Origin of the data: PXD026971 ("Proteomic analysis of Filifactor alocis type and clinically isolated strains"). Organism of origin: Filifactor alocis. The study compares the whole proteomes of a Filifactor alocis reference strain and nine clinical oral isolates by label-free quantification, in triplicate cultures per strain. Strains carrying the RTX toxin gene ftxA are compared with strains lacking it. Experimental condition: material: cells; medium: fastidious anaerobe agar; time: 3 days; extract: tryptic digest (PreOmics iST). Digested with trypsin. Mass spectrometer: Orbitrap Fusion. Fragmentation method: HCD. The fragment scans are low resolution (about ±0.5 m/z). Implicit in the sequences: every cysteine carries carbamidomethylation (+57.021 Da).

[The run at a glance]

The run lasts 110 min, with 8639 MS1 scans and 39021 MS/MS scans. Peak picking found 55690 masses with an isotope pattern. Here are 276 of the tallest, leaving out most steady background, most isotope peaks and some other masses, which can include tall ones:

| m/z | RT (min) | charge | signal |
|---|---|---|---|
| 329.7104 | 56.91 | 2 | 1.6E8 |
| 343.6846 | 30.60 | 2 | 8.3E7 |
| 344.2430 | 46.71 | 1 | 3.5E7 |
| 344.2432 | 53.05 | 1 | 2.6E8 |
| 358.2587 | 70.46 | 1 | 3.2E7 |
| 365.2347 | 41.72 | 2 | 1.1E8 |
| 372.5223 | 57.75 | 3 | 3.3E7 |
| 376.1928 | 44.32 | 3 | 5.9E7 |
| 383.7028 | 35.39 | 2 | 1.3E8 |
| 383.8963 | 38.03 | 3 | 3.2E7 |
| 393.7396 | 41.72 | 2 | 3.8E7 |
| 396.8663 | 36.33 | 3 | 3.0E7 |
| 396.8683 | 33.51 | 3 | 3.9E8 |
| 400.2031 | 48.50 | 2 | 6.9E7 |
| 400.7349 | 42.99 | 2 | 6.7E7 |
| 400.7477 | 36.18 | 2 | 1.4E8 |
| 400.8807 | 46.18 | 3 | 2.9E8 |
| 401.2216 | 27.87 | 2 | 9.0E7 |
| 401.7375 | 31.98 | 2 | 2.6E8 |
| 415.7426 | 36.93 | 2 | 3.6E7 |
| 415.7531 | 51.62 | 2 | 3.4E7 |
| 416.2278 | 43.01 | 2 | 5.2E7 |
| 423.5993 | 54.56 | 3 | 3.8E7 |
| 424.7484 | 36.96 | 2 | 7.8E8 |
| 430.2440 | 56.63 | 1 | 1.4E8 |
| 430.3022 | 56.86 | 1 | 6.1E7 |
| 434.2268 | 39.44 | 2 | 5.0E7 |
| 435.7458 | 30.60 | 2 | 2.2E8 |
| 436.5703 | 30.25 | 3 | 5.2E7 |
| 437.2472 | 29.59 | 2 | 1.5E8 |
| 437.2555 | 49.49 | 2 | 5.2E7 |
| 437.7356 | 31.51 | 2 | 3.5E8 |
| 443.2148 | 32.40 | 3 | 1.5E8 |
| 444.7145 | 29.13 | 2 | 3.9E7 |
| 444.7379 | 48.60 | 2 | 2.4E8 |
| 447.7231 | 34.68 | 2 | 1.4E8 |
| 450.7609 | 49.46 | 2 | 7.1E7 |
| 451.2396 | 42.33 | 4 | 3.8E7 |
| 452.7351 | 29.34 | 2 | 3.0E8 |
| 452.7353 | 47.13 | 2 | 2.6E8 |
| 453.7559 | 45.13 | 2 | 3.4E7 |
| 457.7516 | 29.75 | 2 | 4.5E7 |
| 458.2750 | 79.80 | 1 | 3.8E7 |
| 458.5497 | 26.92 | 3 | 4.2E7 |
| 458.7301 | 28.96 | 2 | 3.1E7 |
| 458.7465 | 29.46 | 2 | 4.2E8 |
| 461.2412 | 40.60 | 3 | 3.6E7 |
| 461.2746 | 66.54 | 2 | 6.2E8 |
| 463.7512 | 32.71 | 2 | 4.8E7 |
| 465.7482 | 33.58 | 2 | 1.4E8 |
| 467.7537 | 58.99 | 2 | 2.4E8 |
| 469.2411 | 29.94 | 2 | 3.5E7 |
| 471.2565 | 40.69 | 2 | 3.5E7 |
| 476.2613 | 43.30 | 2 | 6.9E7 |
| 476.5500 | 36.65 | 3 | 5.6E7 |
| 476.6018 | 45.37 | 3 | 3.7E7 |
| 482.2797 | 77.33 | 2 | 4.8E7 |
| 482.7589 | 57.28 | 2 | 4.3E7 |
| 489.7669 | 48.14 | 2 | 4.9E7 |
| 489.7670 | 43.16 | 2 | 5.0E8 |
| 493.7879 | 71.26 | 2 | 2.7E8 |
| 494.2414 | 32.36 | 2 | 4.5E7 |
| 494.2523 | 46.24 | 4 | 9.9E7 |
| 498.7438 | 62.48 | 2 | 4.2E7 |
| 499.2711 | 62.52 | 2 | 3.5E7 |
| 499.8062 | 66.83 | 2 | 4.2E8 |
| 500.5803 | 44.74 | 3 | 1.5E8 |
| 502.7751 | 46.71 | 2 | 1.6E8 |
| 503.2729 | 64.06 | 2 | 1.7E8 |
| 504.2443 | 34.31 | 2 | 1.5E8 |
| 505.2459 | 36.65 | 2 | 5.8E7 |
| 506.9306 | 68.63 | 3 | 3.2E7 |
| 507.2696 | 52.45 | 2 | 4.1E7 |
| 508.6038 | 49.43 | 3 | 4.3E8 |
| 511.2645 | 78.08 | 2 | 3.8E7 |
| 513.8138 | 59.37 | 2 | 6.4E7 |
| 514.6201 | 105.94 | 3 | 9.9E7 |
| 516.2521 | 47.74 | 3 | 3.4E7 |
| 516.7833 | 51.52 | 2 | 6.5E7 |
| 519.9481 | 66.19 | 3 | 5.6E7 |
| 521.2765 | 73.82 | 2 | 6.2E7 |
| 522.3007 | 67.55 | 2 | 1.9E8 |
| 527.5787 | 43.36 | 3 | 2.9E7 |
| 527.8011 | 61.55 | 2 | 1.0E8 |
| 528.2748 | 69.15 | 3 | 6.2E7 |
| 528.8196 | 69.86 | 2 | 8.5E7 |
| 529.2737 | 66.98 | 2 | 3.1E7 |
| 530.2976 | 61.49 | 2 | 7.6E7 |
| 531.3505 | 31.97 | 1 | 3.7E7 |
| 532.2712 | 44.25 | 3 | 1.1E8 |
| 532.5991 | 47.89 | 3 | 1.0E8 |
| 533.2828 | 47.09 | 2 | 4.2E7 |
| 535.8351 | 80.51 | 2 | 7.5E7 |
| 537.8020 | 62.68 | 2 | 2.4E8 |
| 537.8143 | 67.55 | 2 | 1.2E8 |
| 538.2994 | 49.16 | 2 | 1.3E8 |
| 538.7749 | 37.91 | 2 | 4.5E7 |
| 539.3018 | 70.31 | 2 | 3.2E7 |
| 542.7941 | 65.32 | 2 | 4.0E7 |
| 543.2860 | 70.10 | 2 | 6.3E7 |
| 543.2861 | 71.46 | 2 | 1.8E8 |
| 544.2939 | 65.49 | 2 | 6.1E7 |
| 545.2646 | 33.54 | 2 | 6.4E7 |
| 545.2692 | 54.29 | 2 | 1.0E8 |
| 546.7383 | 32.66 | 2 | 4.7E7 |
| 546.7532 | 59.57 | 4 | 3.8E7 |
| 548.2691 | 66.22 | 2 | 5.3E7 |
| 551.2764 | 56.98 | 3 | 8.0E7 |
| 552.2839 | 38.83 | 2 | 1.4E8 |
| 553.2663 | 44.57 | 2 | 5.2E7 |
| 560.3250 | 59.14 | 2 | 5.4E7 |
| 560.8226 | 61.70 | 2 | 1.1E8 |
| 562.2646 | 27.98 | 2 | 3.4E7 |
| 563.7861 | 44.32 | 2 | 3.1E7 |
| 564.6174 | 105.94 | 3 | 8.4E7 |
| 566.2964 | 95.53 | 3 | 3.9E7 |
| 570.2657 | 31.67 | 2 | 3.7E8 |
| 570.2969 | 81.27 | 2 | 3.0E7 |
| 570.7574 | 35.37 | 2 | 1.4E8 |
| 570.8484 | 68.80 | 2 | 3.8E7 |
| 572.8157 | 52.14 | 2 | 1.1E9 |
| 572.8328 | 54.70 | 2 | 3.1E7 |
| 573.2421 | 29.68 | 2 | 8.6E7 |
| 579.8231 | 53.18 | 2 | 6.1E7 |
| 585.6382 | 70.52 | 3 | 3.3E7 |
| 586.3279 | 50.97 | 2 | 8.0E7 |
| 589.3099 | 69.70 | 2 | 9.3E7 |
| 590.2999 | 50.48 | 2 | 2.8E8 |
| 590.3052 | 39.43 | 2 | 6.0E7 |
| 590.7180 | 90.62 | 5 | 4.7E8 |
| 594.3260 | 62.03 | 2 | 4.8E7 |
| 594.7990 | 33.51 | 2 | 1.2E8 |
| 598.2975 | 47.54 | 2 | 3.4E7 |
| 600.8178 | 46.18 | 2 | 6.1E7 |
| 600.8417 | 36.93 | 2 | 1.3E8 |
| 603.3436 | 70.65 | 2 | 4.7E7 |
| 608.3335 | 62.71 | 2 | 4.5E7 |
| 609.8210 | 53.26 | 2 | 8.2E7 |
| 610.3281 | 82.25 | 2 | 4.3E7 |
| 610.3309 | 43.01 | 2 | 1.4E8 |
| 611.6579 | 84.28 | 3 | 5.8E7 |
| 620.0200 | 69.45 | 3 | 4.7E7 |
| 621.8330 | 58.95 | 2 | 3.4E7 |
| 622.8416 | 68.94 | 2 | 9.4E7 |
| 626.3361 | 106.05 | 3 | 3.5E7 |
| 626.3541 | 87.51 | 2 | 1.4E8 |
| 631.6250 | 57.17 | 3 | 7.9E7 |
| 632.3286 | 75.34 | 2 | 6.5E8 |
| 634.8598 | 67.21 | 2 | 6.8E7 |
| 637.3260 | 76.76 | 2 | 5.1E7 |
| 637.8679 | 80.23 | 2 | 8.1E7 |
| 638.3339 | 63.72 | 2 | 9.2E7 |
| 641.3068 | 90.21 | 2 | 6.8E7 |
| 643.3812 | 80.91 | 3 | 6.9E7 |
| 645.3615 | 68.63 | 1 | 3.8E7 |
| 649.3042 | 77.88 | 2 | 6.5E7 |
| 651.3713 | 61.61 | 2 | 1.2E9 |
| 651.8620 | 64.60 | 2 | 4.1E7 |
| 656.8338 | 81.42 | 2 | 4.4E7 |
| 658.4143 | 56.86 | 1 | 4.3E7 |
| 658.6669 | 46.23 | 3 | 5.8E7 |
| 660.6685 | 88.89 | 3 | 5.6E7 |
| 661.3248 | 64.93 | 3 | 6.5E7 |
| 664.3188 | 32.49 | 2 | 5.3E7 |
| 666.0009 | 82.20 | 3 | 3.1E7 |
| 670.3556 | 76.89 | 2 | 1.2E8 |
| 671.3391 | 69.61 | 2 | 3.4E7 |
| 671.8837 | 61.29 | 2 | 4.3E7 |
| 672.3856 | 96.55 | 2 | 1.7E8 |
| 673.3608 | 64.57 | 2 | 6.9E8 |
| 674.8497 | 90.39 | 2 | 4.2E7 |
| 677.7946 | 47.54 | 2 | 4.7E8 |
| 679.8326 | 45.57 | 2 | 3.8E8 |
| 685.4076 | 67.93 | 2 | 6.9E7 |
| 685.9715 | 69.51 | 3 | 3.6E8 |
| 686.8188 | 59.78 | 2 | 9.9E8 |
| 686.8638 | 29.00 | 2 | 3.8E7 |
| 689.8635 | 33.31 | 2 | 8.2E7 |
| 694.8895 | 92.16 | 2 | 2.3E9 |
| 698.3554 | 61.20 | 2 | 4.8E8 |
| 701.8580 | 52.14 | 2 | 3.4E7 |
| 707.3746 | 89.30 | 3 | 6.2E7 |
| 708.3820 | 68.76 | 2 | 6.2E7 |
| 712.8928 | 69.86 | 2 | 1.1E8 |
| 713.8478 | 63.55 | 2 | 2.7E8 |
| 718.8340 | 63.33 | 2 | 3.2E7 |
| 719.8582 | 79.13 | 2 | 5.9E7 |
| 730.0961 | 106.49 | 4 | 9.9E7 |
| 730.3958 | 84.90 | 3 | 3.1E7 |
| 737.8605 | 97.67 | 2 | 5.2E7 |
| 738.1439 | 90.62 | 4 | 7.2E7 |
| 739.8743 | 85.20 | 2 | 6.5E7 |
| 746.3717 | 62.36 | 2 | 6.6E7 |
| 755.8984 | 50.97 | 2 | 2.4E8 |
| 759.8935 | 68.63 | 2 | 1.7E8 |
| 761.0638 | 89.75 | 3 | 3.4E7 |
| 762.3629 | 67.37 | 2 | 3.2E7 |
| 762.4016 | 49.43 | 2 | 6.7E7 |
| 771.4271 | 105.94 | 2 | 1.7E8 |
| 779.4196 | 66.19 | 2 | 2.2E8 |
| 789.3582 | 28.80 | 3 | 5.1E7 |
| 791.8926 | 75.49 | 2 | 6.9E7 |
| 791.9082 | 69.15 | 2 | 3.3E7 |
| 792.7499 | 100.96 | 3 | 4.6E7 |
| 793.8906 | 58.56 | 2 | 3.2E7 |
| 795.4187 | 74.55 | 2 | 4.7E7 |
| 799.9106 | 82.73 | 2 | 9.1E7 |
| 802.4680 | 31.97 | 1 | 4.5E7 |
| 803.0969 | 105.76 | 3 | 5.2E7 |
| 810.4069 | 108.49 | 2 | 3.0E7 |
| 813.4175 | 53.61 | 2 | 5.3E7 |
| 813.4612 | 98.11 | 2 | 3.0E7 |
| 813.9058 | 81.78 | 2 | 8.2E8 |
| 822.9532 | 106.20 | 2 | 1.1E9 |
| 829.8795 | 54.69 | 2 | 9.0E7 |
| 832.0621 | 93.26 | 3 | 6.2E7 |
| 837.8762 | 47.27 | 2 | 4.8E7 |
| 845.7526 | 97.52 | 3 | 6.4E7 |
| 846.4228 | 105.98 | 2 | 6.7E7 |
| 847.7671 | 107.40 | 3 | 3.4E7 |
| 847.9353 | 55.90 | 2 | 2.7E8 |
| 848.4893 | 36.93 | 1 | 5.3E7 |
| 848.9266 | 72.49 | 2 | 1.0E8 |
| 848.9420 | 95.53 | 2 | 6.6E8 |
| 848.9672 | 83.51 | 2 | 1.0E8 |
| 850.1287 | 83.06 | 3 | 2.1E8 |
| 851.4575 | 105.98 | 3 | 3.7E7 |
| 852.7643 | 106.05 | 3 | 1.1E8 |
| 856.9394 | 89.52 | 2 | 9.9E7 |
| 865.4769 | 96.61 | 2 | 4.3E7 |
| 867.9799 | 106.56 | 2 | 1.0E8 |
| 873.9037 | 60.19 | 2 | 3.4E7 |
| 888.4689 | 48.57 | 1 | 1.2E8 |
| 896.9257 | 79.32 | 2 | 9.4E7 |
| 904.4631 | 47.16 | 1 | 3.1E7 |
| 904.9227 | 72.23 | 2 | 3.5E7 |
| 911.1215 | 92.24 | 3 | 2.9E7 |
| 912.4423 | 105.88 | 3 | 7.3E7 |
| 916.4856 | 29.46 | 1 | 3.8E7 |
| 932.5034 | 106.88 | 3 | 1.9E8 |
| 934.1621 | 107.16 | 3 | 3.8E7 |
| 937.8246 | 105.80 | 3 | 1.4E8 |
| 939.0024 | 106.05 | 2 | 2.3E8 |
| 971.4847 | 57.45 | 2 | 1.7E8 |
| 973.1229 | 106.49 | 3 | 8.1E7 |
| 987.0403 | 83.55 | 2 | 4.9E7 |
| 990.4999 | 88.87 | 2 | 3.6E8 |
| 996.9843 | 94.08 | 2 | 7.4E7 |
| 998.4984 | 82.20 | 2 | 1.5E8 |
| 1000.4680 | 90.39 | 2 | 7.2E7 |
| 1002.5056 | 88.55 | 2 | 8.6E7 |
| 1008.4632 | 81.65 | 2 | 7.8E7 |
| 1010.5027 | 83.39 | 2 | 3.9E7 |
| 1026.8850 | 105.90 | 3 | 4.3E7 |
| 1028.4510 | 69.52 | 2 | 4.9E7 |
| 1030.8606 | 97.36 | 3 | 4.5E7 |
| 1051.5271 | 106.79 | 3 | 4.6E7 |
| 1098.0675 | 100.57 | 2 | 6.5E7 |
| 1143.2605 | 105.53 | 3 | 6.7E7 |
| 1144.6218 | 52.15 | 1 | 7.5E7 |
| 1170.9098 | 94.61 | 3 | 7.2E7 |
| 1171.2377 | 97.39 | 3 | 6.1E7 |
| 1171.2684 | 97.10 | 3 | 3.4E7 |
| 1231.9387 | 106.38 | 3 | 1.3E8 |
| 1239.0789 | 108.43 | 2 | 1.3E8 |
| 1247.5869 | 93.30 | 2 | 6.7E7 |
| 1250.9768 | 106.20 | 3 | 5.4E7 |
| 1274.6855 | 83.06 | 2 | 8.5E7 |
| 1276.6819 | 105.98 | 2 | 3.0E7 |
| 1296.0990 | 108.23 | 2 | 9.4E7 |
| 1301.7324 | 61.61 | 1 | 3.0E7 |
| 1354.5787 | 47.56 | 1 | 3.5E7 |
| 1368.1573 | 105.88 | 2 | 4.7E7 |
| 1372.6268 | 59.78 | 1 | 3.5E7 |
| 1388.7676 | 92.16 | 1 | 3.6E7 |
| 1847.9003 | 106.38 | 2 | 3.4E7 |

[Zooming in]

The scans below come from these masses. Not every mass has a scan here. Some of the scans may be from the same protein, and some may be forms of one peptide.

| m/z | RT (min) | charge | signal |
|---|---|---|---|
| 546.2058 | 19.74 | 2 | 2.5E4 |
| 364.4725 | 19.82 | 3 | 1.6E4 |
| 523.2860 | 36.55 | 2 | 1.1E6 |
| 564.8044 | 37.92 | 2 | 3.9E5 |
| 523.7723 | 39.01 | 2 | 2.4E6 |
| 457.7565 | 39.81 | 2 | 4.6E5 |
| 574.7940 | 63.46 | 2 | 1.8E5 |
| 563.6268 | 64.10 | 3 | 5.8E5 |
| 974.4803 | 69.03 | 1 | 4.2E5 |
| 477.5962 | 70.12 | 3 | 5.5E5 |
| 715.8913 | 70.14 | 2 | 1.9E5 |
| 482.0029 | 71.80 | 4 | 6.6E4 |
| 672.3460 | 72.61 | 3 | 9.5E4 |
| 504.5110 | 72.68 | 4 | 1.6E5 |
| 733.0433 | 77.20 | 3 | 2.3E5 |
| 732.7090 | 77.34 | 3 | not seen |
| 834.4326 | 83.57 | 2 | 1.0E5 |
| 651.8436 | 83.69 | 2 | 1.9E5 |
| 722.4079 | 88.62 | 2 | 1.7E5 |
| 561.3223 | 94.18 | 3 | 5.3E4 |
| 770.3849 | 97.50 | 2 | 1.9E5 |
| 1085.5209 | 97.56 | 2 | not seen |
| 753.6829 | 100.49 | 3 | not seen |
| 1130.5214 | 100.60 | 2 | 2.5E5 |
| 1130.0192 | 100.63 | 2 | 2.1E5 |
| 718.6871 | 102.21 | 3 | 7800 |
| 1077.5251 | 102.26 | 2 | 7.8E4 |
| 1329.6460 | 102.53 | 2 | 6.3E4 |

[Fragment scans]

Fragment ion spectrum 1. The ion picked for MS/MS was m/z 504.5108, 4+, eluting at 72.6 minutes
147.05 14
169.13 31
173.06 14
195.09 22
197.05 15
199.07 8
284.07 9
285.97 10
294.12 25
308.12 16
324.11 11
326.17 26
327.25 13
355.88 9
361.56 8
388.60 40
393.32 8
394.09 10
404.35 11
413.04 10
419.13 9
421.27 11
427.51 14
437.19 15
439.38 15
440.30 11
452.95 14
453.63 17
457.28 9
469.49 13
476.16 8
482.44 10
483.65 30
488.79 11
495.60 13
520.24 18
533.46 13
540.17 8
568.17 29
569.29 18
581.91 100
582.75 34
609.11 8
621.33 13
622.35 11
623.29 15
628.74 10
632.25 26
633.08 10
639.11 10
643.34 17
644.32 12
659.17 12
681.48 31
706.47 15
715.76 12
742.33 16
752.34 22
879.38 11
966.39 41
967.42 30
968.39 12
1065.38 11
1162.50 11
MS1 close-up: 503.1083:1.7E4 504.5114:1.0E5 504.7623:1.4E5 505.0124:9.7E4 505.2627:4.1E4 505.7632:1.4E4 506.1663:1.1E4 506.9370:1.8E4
What each peak is:
y1: 147.05
y2: 294.12
b3-H2O: 308.12
b3: 326.17
y9(3+): 388.60
b8(2+): 427.51
y3: 457.28
b9(2+): 476.16
y12(3+) or y7(2+): 483.65
y8(2+): 533.46
b5: 568.17
y9(2+): 581.91
y10(2+): 632.25
y4: 643.34
b6: 681.48
y5: 742.33
b7: 752.34
y6: 879.38
y7: 966.39
y7 13C: 967.42
y8: 1065.38
y9: 1162.50
Suggested sequence: MGHIELATPVSHVWYFK
Conf.: 99%

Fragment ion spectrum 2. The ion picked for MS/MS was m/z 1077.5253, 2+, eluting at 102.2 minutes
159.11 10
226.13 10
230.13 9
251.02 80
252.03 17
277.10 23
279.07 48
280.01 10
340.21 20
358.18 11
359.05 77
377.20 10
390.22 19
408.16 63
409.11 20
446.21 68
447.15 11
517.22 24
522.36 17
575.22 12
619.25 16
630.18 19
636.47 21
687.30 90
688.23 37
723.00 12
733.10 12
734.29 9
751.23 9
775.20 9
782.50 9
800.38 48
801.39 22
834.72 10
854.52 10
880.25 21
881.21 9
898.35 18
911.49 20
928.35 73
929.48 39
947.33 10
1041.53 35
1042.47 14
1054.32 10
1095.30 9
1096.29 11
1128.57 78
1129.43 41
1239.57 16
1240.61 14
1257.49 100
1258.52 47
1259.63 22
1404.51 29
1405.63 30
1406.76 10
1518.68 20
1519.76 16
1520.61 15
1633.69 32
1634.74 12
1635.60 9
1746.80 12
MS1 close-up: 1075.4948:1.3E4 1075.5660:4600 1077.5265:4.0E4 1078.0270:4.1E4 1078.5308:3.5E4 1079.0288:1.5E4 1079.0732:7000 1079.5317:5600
What each peak is:
a2: 251.02
b2: 279.07
y3: 359.05
b3-H2O: 390.22
b3: 408.16
b3 13C: 409.11
y4: 446.21
y4 13C: 447.15
y5: 517.22
y6: 630.18
y7: 687.30
y7 13C: 688.23
b6-NH3: 733.10
y8: 800.38
y8 13C: 801.39
b7-NH3: 880.25
b7-NH3 13C: 881.21
y9-NH3: 911.49
y9: 928.35
y9 13C: 929.48
y10: 1041.53
y10 13C: 1042.47
b9-H2O: 1095.30
b9-NH3: 1096.29
y11: 1128.57
y11 13C: 1129.43
y12-H2O: 1239.57
y12: 1257.49
y12 13C: 1258.52
y14: 1518.68
y14 13C: 1519.76
y15: 1633.69
y15 13C: 1634.74
y16: 1746.80
Suggested sequence: MFELDNFESIQIGLASPDK
Conf.: 99%

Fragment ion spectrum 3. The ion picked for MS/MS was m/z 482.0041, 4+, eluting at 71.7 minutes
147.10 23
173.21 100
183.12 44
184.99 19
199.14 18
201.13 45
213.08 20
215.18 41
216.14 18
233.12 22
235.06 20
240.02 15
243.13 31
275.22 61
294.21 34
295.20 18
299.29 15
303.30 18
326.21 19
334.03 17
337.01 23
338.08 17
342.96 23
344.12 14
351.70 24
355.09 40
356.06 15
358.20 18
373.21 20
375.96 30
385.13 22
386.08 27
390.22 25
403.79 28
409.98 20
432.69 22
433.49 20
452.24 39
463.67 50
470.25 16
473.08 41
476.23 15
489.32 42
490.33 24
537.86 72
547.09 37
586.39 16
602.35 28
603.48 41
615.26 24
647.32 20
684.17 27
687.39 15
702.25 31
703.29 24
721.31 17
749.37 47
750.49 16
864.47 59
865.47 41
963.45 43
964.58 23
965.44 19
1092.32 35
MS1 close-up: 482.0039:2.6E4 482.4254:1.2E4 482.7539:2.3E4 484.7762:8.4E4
What each peak is:
y1: 147.10
b2-H2O: 240.02
y2: 275.22
b3-H2O: 355.09
b3 or y3-NH3: 373.21
y3: 390.22
y7(2+): 432.69
b4: 470.25
y4: 489.32
y9(2+): 547.09
y5: 602.35
y10(2+): 603.48
b5-H2O: 615.26
y11(2+): 647.32
b6-H2O: 702.25
y6: 749.37
y6 13C: 750.49
y7: 864.47
y7 13C: 865.47
y8: 963.45
y8 13C: 964.58
Suggested sequence: EKDPYSLEVDFLVDKK
Conf.: 99%

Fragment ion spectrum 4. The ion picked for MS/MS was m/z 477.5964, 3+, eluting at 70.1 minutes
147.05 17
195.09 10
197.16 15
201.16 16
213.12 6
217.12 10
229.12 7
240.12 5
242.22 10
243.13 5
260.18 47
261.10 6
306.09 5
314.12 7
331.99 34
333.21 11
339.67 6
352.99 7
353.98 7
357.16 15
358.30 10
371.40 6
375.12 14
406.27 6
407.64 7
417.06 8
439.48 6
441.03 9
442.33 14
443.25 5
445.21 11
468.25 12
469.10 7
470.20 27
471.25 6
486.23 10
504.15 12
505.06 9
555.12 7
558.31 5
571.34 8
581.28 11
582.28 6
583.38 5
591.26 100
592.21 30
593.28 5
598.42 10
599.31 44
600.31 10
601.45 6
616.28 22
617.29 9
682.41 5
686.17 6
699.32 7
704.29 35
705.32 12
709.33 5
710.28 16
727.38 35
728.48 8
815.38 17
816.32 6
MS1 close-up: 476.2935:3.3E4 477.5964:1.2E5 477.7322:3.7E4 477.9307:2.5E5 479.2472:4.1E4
What each peak is:
y1: 147.05
b2 or y2-H2O: 242.22
y2: 260.18
b3: 357.16
y3: 375.12
b4: 470.20
b4 13C: 471.25
y4-H2O: 486.23
y4: 504.15
b5-H2O: 581.28
y5: 591.26
y5 13C: 592.21
b5: 599.31
b5 13C: 600.31
y6: 704.29
y6 13C: 705.32
b6-H2O: 709.33
b6-NH3: 710.28
b6: 727.38
b6 13C: 728.48
y7-NH3: 815.38
y7-NH3 13C: 816.32
Suggested sequence: KIDLEQLSEDLK
Conf.: 99%

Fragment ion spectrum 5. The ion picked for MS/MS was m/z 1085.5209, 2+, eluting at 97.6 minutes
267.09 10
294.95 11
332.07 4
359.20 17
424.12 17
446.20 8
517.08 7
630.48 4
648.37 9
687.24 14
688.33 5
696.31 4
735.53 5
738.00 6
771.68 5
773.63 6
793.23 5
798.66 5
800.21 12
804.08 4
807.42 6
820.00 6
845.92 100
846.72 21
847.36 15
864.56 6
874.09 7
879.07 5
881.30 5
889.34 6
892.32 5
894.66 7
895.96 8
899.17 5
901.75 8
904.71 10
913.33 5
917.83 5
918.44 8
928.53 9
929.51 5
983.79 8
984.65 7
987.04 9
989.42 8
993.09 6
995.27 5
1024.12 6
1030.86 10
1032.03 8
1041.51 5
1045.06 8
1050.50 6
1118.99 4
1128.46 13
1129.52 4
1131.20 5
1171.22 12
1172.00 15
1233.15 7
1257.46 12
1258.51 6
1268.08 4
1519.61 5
Relative to scan 2, this peptide measures about 15.99 Da heavier. The peaks in common include that scan's y4, y5, y7, y8, y9, y10, y11 and y12. Moved by the same mass: that scan's b2 to 294.95, b3 to 424.12.
What each peak is:
a2: 267.09
b2: 294.95
y3: 359.20
b3: 424.12
y4: 446.20
y5: 517.08
y7: 687.24
y7 13C: 688.33
y8: 800.21
b7: 913.33
y9: 928.53
y9 13C: 929.51
y10: 1041.51
y11: 1128.46
y12: 1257.46
y12 13C: 1258.51
Suggested sequence: M(+15.99)FELDNFESIQIGLASPDK
Conf.: 99%

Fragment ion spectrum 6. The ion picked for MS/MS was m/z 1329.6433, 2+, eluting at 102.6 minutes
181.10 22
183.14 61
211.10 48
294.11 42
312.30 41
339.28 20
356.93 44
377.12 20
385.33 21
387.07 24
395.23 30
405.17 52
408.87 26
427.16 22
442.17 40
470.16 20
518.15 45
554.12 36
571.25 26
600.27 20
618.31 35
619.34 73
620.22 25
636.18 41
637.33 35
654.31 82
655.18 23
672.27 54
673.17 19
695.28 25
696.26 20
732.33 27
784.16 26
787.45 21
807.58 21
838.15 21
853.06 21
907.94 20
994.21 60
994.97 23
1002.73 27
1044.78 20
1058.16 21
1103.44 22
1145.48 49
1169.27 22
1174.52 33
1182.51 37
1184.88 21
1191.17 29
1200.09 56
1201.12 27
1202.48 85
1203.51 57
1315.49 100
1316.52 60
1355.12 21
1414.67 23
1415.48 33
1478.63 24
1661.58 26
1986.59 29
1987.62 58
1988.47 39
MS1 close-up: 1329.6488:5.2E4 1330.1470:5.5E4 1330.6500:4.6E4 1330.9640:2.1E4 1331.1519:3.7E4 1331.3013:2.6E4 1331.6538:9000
What each peak is:
b4: 356.93
y3-H2O: 387.07
y3: 405.17
a5: 442.17
b5: 470.16
y4: 518.15
b6: 571.25
y5: 619.34
y5 13C: 620.22
b7-H2O: 654.31
b7-H2O 13C: 655.18
b7: 672.27
b7 13C: 673.17
y6: 732.33
y17(2+): 994.21
y18(2+): 1044.78
y8: 1058.16
y9: 1145.48
y21-H2O(2+): 1191.17
y21(2+): 1200.09
y10: 1202.48
y10 13C: 1203.51
y11: 1315.49
y11 13C: 1316.52
y12: 1414.67
y17: 1986.59
Suggested sequence: DGSPITTPTQDMVLGSYYLTIEEK
Conf.: 99%

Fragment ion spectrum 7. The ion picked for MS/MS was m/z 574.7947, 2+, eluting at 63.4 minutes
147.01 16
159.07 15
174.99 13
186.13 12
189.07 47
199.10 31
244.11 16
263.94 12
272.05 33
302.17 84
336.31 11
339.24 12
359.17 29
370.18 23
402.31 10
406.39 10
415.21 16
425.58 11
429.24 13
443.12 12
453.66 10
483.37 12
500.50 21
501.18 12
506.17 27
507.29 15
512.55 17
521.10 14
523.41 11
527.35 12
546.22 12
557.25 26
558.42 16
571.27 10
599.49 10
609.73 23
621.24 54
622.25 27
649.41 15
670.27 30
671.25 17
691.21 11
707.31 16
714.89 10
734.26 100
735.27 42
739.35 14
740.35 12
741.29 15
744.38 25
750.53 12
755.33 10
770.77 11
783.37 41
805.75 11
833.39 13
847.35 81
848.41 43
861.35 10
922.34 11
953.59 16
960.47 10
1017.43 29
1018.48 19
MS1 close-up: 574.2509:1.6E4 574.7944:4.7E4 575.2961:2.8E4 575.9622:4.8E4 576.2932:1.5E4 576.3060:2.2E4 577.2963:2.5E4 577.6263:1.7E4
What each peak is:
y1: 174.99
b2: 189.07
y2: 272.05
b3: 302.17
y3: 359.17
b4: 415.21
y4: 506.17
y5: 621.24
y5 13C: 622.25
y6: 734.26
y6 13C: 735.27
y7: 847.35
y7 13C: 848.41
y8: 960.47
y9: 1017.43
y9 13C: 1018.48
Suggested sequence: MGILLDM(+15.99)SPR
Conf.: 99%

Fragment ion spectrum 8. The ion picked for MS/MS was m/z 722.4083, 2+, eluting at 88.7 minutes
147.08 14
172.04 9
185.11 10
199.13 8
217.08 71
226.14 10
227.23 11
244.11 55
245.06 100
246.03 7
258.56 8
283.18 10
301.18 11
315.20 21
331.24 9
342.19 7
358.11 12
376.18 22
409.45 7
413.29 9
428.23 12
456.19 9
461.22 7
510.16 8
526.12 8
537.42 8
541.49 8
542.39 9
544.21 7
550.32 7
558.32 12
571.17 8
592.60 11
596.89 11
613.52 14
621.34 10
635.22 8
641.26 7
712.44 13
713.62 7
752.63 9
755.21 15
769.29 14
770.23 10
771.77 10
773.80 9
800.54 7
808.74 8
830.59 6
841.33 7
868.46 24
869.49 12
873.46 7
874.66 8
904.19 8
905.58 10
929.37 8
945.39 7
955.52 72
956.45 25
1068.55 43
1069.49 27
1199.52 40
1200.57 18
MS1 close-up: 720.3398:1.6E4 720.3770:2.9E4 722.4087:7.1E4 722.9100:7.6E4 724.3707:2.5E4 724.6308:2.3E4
What each peak is:
y1: 147.08
a2: 217.08
y2-H2O: 226.14
y2: 244.11
b2: 245.06
y3: 315.20
b3-H2O: 358.11
b3: 376.18
y4: 428.23
a4: 461.22
y5: 541.49
b5-H2O: 558.32
y7: 769.29
y8: 868.46
y8 13C: 869.49
y9: 955.52
y9 13C: 956.45
y10: 1068.55
y10 13C: 1069.49
y11: 1199.52
Suggested sequence: MLMLSVNNILAPK
Conf.: 99%

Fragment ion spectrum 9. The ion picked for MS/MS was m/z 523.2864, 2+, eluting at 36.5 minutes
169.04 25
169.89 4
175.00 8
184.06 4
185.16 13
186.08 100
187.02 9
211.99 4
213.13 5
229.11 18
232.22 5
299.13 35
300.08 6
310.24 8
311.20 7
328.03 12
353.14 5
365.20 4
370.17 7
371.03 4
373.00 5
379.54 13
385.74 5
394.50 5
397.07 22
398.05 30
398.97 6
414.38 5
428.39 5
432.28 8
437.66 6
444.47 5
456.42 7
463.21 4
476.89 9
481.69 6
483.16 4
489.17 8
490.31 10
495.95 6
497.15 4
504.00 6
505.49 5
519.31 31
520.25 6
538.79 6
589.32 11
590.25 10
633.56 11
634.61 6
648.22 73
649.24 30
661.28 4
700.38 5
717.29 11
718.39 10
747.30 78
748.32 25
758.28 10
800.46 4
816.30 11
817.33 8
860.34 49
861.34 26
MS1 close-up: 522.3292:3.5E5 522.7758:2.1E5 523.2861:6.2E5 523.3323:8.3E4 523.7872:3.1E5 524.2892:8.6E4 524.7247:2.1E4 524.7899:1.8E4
What each peak is:
b2-NH3: 169.04
y1: 175.00
b2: 186.08
y2: 232.22
b3: 299.13
a4: 370.17
b4: 398.05
b4 13C: 398.97
y4: 432.28
y5: 519.31
y5 13C: 520.25
y6: 648.22
y6 13C: 649.24
y7: 747.30
y7 13C: 748.32
y8: 860.34
y8 13C: 861.34
Suggested sequence: GQLVESTVGR
Conf.: 99%

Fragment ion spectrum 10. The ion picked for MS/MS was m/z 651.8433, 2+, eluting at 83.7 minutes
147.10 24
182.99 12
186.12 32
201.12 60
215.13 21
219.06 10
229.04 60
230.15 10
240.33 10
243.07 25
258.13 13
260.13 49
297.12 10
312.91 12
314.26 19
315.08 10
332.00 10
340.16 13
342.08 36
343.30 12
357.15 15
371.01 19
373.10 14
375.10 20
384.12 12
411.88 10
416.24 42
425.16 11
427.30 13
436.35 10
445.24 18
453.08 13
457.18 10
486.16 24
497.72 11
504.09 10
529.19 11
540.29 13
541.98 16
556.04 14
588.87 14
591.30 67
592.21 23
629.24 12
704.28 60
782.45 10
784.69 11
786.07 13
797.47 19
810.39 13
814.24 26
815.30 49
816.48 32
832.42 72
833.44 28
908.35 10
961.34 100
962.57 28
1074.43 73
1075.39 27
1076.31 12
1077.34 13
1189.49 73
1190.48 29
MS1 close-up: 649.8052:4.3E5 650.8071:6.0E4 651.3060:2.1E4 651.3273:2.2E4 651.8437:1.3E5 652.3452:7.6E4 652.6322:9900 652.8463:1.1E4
Compared with scan 4, the neutral mass is about 128.10 Da lighter. Shared peaks include scan 4's y1, y2, y3, y4, y5 and y6. Moved by the same mass: scan 4's b3 to 229.04 (b2 here), b4 to 342.08 (b3 here).
What each peak is:
y1: 147.10
a2: 201.12
b2: 229.04
y2-NH3: 243.07
y2: 260.13
a3: 314.26
b3: 342.08
y3-H2O: 357.15
y3: 375.10
b4-H2O: 453.08
y4-H2O: 486.16
y4: 504.09
y5: 591.30
y5 13C: 592.21
y6: 704.28
y7-NH3: 815.30
y7-NH3 13C: 816.48
y7: 832.42
y7 13C: 833.44
y8: 961.34
y9: 1074.43
y9 13C: 1075.39
y10: 1189.49
y10 13C: 1190.48
Suggested sequence: IDLEQLSEDLK
Conf.: 99%

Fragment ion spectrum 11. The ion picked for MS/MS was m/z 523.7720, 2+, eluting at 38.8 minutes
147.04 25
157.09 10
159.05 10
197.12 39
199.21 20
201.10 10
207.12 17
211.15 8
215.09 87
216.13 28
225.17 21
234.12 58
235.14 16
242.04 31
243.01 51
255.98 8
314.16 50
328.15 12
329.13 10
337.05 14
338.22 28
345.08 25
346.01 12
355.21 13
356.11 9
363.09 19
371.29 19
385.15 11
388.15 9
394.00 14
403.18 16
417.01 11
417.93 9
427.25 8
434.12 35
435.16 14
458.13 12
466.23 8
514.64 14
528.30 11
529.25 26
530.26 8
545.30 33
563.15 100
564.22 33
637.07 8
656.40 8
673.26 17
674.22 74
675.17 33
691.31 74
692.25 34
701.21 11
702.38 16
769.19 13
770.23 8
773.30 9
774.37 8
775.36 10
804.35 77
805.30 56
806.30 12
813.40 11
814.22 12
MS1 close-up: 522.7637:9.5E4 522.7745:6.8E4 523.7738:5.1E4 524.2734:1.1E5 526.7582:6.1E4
What each peak is:
y1: 147.04
a2: 215.09
y2: 234.12
b2: 243.01
a3: 328.15
b3-H2O: 338.22
y3-H2O: 345.08
b3: 356.11
y3: 363.09
y4: 434.12
y4 13C: 435.16
b4-H2O: 466.23
precursor-H2O(2+): 514.64
y5: 563.15
y5 13C: 564.22
y6-H2O: 673.26
y6: 691.31
y6 13C: 692.25
y7: 804.35
b7: 813.40
Suggested sequence: ELLQEAESK
Conf.: 99%

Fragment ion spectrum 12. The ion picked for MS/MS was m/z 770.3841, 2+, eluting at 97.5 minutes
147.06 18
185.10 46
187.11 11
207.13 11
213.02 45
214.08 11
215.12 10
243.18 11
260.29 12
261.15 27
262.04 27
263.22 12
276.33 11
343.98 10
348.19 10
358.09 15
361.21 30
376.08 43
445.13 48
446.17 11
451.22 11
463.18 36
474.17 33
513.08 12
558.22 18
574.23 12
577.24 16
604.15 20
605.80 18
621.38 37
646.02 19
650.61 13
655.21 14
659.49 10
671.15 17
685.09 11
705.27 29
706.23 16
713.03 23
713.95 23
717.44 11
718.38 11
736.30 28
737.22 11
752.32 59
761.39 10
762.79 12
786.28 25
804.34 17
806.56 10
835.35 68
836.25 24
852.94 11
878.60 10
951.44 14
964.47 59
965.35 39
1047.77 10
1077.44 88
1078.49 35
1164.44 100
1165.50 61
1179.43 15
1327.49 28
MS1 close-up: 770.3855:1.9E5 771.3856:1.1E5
What each peak is:
y1: 147.06
a2: 185.10
b2: 213.02
y2: 262.04
a3: 348.19
b3-H2O: 358.09
y3: 361.21
b3: 376.08
b4-H2O: 445.13
b4-H2O 13C: 446.17
b4: 463.18
y4: 474.17
b5-H2O: 558.22
y5: 621.38
b6: 705.27
b6 13C: 706.23
y12(2+): 713.03
y6: 736.30
y6 13C: 737.22
precursor-H2O(2+): 761.39
b7-H2O: 786.28
b7: 804.34
y7: 835.35
y7 13C: 836.25
y8: 964.47
y8 13C: 965.35
y9: 1077.44
y9 13C: 1078.49
y10: 1164.44
y10 13C: 1165.50
b10: 1179.43
y11: 1327.49
Suggested sequence: DPYSLEVDFLVDK
Conf.: 99%

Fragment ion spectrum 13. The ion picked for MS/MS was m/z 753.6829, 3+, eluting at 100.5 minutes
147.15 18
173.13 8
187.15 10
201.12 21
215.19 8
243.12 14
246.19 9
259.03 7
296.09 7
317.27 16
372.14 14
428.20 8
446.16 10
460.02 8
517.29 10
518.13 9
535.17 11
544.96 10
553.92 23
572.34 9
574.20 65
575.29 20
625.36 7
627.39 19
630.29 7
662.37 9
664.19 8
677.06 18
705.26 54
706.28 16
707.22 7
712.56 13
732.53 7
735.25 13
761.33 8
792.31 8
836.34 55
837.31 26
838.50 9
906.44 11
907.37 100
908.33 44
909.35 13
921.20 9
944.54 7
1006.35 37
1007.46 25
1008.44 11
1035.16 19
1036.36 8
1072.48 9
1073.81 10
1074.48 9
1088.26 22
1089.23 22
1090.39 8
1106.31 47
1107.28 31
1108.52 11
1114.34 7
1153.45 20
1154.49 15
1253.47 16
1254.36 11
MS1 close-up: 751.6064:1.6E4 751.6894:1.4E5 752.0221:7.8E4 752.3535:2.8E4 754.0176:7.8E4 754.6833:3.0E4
What each peak is:
y1: 147.15
a2: 173.13
b2: 201.12
y2: 246.19
y5(2+): 259.03
b3-H2O: 296.09
y3: 317.27
y4-H2O: 428.20
y4: 446.16
y5: 517.29
b10(2+): 553.92
b5: 572.34
y6: 574.20
y6 13C: 575.29
b11(2+): 627.39
b12(2+): 677.06
y7: 705.26
y7 13C: 706.28
b13(2+): 712.56
b6: 735.25
b7: 792.31
y8: 836.34
y8 13C: 837.31
y9: 907.37
y9 13C: 908.33
b8: 921.20
y10: 1006.35
b9: 1035.16
b10: 1106.31
b10 13C: 1107.28
y11: 1153.45
y11 13C: 1154.49
b11: 1253.47
b11 13C: 1254.36
Suggested sequence: EALEEYGENAFVAMMGAEAVK
Conf.: 99%

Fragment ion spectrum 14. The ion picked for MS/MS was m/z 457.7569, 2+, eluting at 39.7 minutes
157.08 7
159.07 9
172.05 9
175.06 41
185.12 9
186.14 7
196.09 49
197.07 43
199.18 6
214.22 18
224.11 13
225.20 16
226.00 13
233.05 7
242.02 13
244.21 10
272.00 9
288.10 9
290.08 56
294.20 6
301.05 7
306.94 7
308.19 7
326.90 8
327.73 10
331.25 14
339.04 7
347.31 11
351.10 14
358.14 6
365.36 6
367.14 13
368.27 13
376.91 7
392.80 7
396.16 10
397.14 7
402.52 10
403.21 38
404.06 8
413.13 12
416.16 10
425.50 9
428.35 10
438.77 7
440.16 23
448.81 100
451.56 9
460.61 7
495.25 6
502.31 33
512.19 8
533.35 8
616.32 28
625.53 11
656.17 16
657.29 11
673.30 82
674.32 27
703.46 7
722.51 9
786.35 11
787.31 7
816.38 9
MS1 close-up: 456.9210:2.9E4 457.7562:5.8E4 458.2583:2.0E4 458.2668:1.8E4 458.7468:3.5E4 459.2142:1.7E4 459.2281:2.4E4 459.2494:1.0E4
What each peak is:
y1-H2O: 157.08
y1: 175.06
b2-H2O: 224.11
b2: 242.02
y2: 290.08
b4-NH3: 396.16
y3: 403.21
y3 13C: 404.06
b4: 413.13
precursor-H2O(2+): 448.81
b5-NH3: 495.25
y4: 502.31
b5: 512.19
y5: 616.32
y6: 673.30
y6 13C: 674.32
y7: 786.35
Suggested sequence: QLGNVIDR
Conf.: 99%

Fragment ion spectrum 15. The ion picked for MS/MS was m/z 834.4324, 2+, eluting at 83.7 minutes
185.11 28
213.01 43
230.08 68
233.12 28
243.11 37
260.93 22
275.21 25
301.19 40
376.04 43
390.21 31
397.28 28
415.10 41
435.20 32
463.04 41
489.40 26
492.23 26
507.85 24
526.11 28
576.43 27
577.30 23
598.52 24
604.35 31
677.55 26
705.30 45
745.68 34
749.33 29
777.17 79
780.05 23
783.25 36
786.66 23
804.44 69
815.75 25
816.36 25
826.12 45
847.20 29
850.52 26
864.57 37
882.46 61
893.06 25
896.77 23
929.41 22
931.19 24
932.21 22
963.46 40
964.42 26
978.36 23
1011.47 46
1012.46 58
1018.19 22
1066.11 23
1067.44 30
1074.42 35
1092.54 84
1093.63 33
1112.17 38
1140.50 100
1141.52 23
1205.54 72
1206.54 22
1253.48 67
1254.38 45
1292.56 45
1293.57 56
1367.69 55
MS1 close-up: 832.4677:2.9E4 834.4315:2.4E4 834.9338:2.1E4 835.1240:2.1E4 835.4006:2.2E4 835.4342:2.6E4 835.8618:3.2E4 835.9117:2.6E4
Against scan 12, the neutral mass is about 128.10 Da heavier. Shared peaks include that scan's b2, b3, b4, b6 and b7. Shifted by that mass: that scan's y1 to 275.21 (y2 here), y2 to 390.21 (y3 here), y3 to 489.40 (y4 here), y5 to 749.33 (y6 here), y6 to 864.57 (y7 here).
What each peak is:
a2: 185.11
b2: 213.01
y2: 275.21
b3: 376.04
y3: 390.21
b4: 463.04
y4: 489.40
b5: 576.43
b6: 705.30
y6: 749.33
y13(2+): 777.17
b7: 804.44
y7: 864.57
y8: 963.46
y8 13C: 964.42
y9: 1092.54
y9 13C: 1093.63
y10: 1205.54
y10 13C: 1206.54
y11: 1292.56
Suggested sequence: DPYSLEVDFLVDKK
Conf.: 99%

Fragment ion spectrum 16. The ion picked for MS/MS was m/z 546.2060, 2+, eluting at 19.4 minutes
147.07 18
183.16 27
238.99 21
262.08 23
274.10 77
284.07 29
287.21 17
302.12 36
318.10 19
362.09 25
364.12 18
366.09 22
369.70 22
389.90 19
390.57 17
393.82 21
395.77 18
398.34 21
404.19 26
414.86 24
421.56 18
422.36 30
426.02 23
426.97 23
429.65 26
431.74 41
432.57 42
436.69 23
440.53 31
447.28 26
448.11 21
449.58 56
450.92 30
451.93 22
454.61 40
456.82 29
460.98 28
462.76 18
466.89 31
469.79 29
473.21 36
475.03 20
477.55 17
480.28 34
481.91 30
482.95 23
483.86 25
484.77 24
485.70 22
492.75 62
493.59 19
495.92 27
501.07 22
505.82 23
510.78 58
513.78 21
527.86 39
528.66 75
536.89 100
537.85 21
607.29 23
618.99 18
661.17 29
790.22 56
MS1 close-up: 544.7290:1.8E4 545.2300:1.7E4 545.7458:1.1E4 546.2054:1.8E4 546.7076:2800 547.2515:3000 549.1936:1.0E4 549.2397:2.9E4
What each peak is:
y1: 147.07
a2: 274.10
b2-H2O: 284.07
b2: 302.12
y3: 364.12
y6(2+): 395.77
b7(2+): 473.21
y4: 501.07
precursor-H2O(2+): 536.89
y5: 661.17
y6: 790.22
Suggested sequence: DWECHCGK
Conf.: 99%

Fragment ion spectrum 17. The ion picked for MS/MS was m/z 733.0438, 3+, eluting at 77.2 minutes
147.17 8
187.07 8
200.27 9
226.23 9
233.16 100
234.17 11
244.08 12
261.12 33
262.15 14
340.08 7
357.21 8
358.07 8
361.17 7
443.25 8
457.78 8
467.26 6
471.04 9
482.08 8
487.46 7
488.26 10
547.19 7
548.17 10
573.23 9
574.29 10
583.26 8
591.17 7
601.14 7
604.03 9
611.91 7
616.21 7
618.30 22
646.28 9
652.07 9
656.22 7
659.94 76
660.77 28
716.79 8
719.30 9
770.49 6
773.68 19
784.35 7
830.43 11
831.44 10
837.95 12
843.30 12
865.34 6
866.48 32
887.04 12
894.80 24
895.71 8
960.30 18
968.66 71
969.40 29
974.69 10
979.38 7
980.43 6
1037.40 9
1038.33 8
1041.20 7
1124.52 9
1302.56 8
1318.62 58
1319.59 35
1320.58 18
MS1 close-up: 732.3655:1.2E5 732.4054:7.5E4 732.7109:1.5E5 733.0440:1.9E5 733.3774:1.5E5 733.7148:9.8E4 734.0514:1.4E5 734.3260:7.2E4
What each peak is:
y1: 147.17
a2: 233.16
b2: 261.12
b8(2+): 488.26
y5: 646.28
y11(2+): 659.94
y12(2+): 716.79
y13(2+): 773.68
y14(2+): 837.95
y7: 866.48
y15(2+): 894.80
y16(2+): 968.66
y8: 979.38
y11: 1318.62
y11 13C: 1319.59
Suggested sequence: FIFNENIPQNLGYVDREK isolated at M+1
Conf.: 99%

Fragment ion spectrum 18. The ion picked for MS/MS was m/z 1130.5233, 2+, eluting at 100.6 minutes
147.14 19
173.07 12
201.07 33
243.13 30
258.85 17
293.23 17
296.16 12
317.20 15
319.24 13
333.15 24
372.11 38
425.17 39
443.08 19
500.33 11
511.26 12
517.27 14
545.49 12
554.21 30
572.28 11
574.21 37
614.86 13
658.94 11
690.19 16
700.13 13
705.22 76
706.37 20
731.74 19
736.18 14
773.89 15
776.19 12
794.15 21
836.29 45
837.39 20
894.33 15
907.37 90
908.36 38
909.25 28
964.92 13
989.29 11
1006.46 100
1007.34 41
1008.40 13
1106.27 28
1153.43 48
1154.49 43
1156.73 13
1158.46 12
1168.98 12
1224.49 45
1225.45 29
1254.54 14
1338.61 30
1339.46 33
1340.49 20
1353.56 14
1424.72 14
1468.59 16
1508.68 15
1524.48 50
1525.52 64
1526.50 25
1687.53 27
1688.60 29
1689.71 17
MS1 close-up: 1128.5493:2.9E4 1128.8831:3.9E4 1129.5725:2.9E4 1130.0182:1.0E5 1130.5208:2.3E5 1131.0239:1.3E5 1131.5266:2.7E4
What each peak is:
y1: 147.14
a2: 173.07
b2: 201.07
b3-H2O: 296.16
y3: 317.20
b4-H2O: 425.17
b4: 443.08
y5: 517.27
b5-H2O: 554.21
b5: 572.28
y6: 574.21
y7: 705.22
y7 13C: 706.37
y8: 836.29
y8 13C: 837.39
y9: 907.37
y9 13C: 908.36
y10-NH3: 989.29
y10: 1006.46
y10 13C: 1007.34
b10: 1106.27
y11: 1153.43
y11 13C: 1154.49
y12: 1224.49
y12 13C: 1225.45
y13: 1338.61
y15: 1524.48
y16: 1687.53
y16 13C: 1688.60
Suggested sequence: EALEEYGENAFVAMMGAEAVK isolated at M+1
Conf.: 95%

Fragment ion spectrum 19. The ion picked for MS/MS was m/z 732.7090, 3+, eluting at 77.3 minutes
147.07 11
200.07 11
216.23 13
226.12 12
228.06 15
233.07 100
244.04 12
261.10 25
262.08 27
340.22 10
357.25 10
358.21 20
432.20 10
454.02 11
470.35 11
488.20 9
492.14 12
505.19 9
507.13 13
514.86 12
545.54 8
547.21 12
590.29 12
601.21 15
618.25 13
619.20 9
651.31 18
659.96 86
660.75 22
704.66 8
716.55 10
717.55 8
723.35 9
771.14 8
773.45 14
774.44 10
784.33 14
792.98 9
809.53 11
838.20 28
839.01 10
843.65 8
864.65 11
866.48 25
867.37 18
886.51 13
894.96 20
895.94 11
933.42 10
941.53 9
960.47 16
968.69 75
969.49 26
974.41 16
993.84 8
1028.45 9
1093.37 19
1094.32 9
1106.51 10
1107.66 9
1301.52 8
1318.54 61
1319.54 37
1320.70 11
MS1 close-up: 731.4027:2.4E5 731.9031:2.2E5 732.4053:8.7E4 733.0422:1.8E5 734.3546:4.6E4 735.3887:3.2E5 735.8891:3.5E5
What each peak is:
y1: 147.07
a2: 233.07
b2: 261.10
y3: 432.20
b4-NH3: 505.19
y4: 547.21
b5: 651.31
y11(2+): 659.96
y12(2+): 716.55
y13(2+): 773.45
y6: 809.53
y14(2+): 838.20
y7: 866.48
y7 13C: 867.37
y15(2+): 894.96
y16(2+): 968.69
y9: 1093.37
y9 13C: 1094.32
y11: 1318.54
y11 13C: 1319.54
Suggested sequence: FIFNENIPQNLGYVDREK
Conf.: 99%

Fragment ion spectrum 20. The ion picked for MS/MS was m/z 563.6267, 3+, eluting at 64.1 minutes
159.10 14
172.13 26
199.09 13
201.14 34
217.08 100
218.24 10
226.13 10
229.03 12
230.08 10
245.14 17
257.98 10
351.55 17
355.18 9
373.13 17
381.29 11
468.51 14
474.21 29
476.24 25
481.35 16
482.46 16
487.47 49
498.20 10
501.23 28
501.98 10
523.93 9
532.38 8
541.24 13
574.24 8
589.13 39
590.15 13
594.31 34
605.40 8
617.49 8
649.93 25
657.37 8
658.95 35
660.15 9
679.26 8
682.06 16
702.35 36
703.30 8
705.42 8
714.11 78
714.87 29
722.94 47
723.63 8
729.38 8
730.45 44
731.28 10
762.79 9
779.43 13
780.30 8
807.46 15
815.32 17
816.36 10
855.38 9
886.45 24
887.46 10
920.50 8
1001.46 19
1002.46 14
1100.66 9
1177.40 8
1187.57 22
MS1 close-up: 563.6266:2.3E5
What each peak is:
a2: 217.08
b2: 245.14
b3-H2O: 355.18
b3: 373.13
y4: 474.21
y13(3+): 482.46
y9(2+): 501.23
b5 or y5: 589.13
y11(2+): 594.31
y12-H2O(2+): 649.93
y12(2+): 658.95
y6: 702.35
y6 13C: 703.30
y13(2+): 722.94
b14-H2O(2+): 762.79
y14(2+): 779.43
y7: 815.32
y7 13C: 816.36
y8: 886.45
y8 13C: 887.46
y9: 1001.46
y9 13C: 1002.46
y10 or b10: 1100.66
y11: 1187.57
Suggested sequence: MLQESVDALIDNGRK
Conf.: 99%

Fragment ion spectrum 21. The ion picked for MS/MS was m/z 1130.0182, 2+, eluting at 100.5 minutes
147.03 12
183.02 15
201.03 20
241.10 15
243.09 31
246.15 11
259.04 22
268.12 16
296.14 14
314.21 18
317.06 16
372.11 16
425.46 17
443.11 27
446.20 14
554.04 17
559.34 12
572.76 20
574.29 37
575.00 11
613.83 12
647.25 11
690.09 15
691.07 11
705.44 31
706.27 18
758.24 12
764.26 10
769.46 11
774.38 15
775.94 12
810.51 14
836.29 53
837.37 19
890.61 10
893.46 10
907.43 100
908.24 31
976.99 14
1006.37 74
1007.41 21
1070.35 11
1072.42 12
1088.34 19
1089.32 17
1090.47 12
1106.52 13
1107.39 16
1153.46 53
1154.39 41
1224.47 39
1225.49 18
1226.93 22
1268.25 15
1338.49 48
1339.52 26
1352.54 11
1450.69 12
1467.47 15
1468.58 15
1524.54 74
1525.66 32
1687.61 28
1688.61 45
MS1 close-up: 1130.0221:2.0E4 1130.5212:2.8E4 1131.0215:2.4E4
The same neutral mass as scan 13, at another charge and at about the same time. Shared peaks include that scan's y3, y4, y6, y7, y8, y9, y10 and y11.
What each peak is:
y1: 147.03
b2-H2O: 183.02
b2: 201.03
y2: 246.15
b3-H2O: 296.14
b3: 314.21
y3: 317.06
b4: 443.11
y4: 446.20
b5-H2O: 554.04
y6: 574.29
y7: 705.44
y7 13C: 706.27
a7: 764.26
b7-H2O: 774.38
y8: 836.29
y8 13C: 837.37
y9: 907.43
y9 13C: 908.24
y10: 1006.37
b10-H2O: 1088.34
b10: 1106.52
y11: 1153.46
y11 13C: 1154.39
y12: 1224.47
y12 13C: 1225.49
y13: 1338.49
y13 13C: 1339.52
b12: 1352.54
y14: 1467.47
y14 13C: 1468.58
y15: 1524.54
y15 13C: 1525.66
y16: 1687.61
Suggested sequence: EALEEYGENAFVAMMGAEAVK
Conf.: 99%

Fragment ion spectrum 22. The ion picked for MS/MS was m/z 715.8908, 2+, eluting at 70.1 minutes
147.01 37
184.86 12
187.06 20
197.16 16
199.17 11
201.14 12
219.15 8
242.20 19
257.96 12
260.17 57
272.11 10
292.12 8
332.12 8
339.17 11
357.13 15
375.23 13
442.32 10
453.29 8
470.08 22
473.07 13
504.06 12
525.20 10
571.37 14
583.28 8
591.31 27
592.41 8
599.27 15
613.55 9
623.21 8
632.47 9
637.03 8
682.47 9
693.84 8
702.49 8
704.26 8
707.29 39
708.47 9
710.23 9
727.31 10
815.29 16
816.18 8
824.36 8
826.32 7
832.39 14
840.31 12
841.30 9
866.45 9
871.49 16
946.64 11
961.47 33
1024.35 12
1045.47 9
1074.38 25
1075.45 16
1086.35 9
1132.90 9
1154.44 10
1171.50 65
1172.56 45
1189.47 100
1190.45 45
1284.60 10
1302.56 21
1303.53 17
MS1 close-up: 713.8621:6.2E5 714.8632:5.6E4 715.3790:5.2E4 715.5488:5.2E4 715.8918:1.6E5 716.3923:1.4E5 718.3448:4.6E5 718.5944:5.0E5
The same neutral mass as scan 4, at another charge and at about the same time. Shared peaks include scan 4's b5, b6, y1, y2, y3, y4, y5 and y6.
What each peak is:
y1: 147.01
b2: 242.20
y2: 260.17
b3-H2O: 339.17
b3: 357.13
y3: 375.23
a4: 442.32
b4-NH3: 453.29
b4: 470.08
y4: 504.06
a5: 571.37
y5: 591.31
y5 13C: 592.41
b5: 599.27
y6: 704.26
precursor-H2O(2+): 707.29
b6-NH3: 710.23
b6: 727.31
y7-NH3: 815.29
y7-NH3 13C: 816.18
y7: 832.39
b7: 840.31
y8: 961.47
y9: 1074.38
y9 13C: 1075.45
b10-NH3: 1154.44
b10: 1171.50
b10 13C: 1172.56
y10: 1189.47
y10 13C: 1190.45
b11: 1284.60
y11: 1302.56
y11 13C: 1303.53
Suggested sequence: KIDLEQLSEDLK
Conf.: 99%

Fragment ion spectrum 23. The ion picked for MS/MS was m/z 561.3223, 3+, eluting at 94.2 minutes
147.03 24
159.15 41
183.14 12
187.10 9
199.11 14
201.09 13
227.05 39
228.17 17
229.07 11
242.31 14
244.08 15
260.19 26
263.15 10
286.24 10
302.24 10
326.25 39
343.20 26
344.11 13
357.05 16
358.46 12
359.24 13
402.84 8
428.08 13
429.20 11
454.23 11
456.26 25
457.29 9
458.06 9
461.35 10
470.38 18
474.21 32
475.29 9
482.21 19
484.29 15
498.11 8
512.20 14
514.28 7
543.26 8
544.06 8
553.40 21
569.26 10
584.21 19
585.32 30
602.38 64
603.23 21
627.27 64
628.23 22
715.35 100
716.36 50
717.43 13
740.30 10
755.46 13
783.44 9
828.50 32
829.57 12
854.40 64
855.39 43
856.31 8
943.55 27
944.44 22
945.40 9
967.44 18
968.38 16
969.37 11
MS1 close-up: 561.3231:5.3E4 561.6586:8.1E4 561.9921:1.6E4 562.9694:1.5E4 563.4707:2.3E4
What each peak is:
y1: 147.03
imm. W: 159.15
y2: 260.19
y3: 359.24
b7(2+): 428.08
b4: 454.23
y4-H2O: 456.26
y4-H2O 13C: 457.29
y4: 474.21
y4 13C: 475.29
b8(2+): 484.29
b5: 553.40
y5: 602.38
y5 13C: 603.23
y6: 715.35
y6 13C: 716.36
y7: 828.50
y7 13C: 829.57
b7: 854.40
b7 13C: 855.39
y8: 943.55
b8: 967.44
Suggested sequence: VKPEVWDILQDVIK
Conf.: 99%

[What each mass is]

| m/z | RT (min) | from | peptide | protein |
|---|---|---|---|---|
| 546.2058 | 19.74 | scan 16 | DWECHCGK | rpoC |
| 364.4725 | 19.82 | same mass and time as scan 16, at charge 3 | DWECHCGK | rpoC |
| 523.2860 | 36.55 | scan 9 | GQLVESTVGR | rpoC |
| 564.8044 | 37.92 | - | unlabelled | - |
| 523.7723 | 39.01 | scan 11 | ELLQEAESK | rpoC |
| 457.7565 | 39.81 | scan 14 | QLGNVIDR | rpoC |
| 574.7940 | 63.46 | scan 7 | MGILLDM(+15.99)SPR | rpoC |
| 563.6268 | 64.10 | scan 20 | MLQESVDALIDNGRK | rpoC |
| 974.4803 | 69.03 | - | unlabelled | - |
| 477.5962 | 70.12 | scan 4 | KIDLEQLSEDLK | rpoC |
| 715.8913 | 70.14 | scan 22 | KIDLEQLSEDLK | rpoC |
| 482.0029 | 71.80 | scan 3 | EKDPYSLEVDFLVDKK | rpoC |
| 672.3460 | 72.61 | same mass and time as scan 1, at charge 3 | MGHIELATPVSHVWYFK | rpoC |
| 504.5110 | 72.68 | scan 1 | MGHIELATPVSHVWYFK | rpoC |
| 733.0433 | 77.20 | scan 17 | FIFNENIPQNLGYVDREK isolated at M+1 | rpoC |
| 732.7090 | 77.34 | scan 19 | FIFNENIPQNLGYVDREK | rpoC |
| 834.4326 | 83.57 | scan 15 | DPYSLEVDFLVDKK | rpoC |
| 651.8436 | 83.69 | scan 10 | IDLEQLSEDLK | rpoC |
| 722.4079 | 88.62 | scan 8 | MLMLSVNNILAPK | rpoC |
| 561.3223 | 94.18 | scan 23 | VKPEVWDILQDVIK | rpoC |
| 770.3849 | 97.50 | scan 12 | DPYSLEVDFLVDK | rpoC |
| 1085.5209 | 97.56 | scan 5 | M(+15.99)FELDNFESIQIGLASPDK | rpoC |
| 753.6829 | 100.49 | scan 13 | EALEEYGENAFVAMMGAEAVK | rpoC |
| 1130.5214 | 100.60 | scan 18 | EALEEYGENAFVAMMGAEAVK isolated at M+1 | rpoC |
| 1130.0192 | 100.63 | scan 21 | EALEEYGENAFVAMMGAEAVK | rpoC |
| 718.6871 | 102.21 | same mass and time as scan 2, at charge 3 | MFELDNFESIQIGLASPDK | rpoC |
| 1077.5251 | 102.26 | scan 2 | MFELDNFESIQIGLASPDK | rpoC |
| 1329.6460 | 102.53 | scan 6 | DGSPITTPTQDMVLGSYYLTIEEK | rpoC |

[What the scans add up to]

- Scans 1, 2, 3, 4, 5, 6, 7, 8, 9, 10, 11, 12, 13, 14, 15, 16, 17, 18, 19, 20, 21, 22 and 23: 18 peptides of DNA-directed RNA polymerase subunit beta' (rpoC, D6GQ34). These scans cover residues 1-19, 57-64, 94-110, 116-125, 159-179, 184-195, 290-304, 396-409, 474-510, 552-601 and 646-654 of its 1222 residues.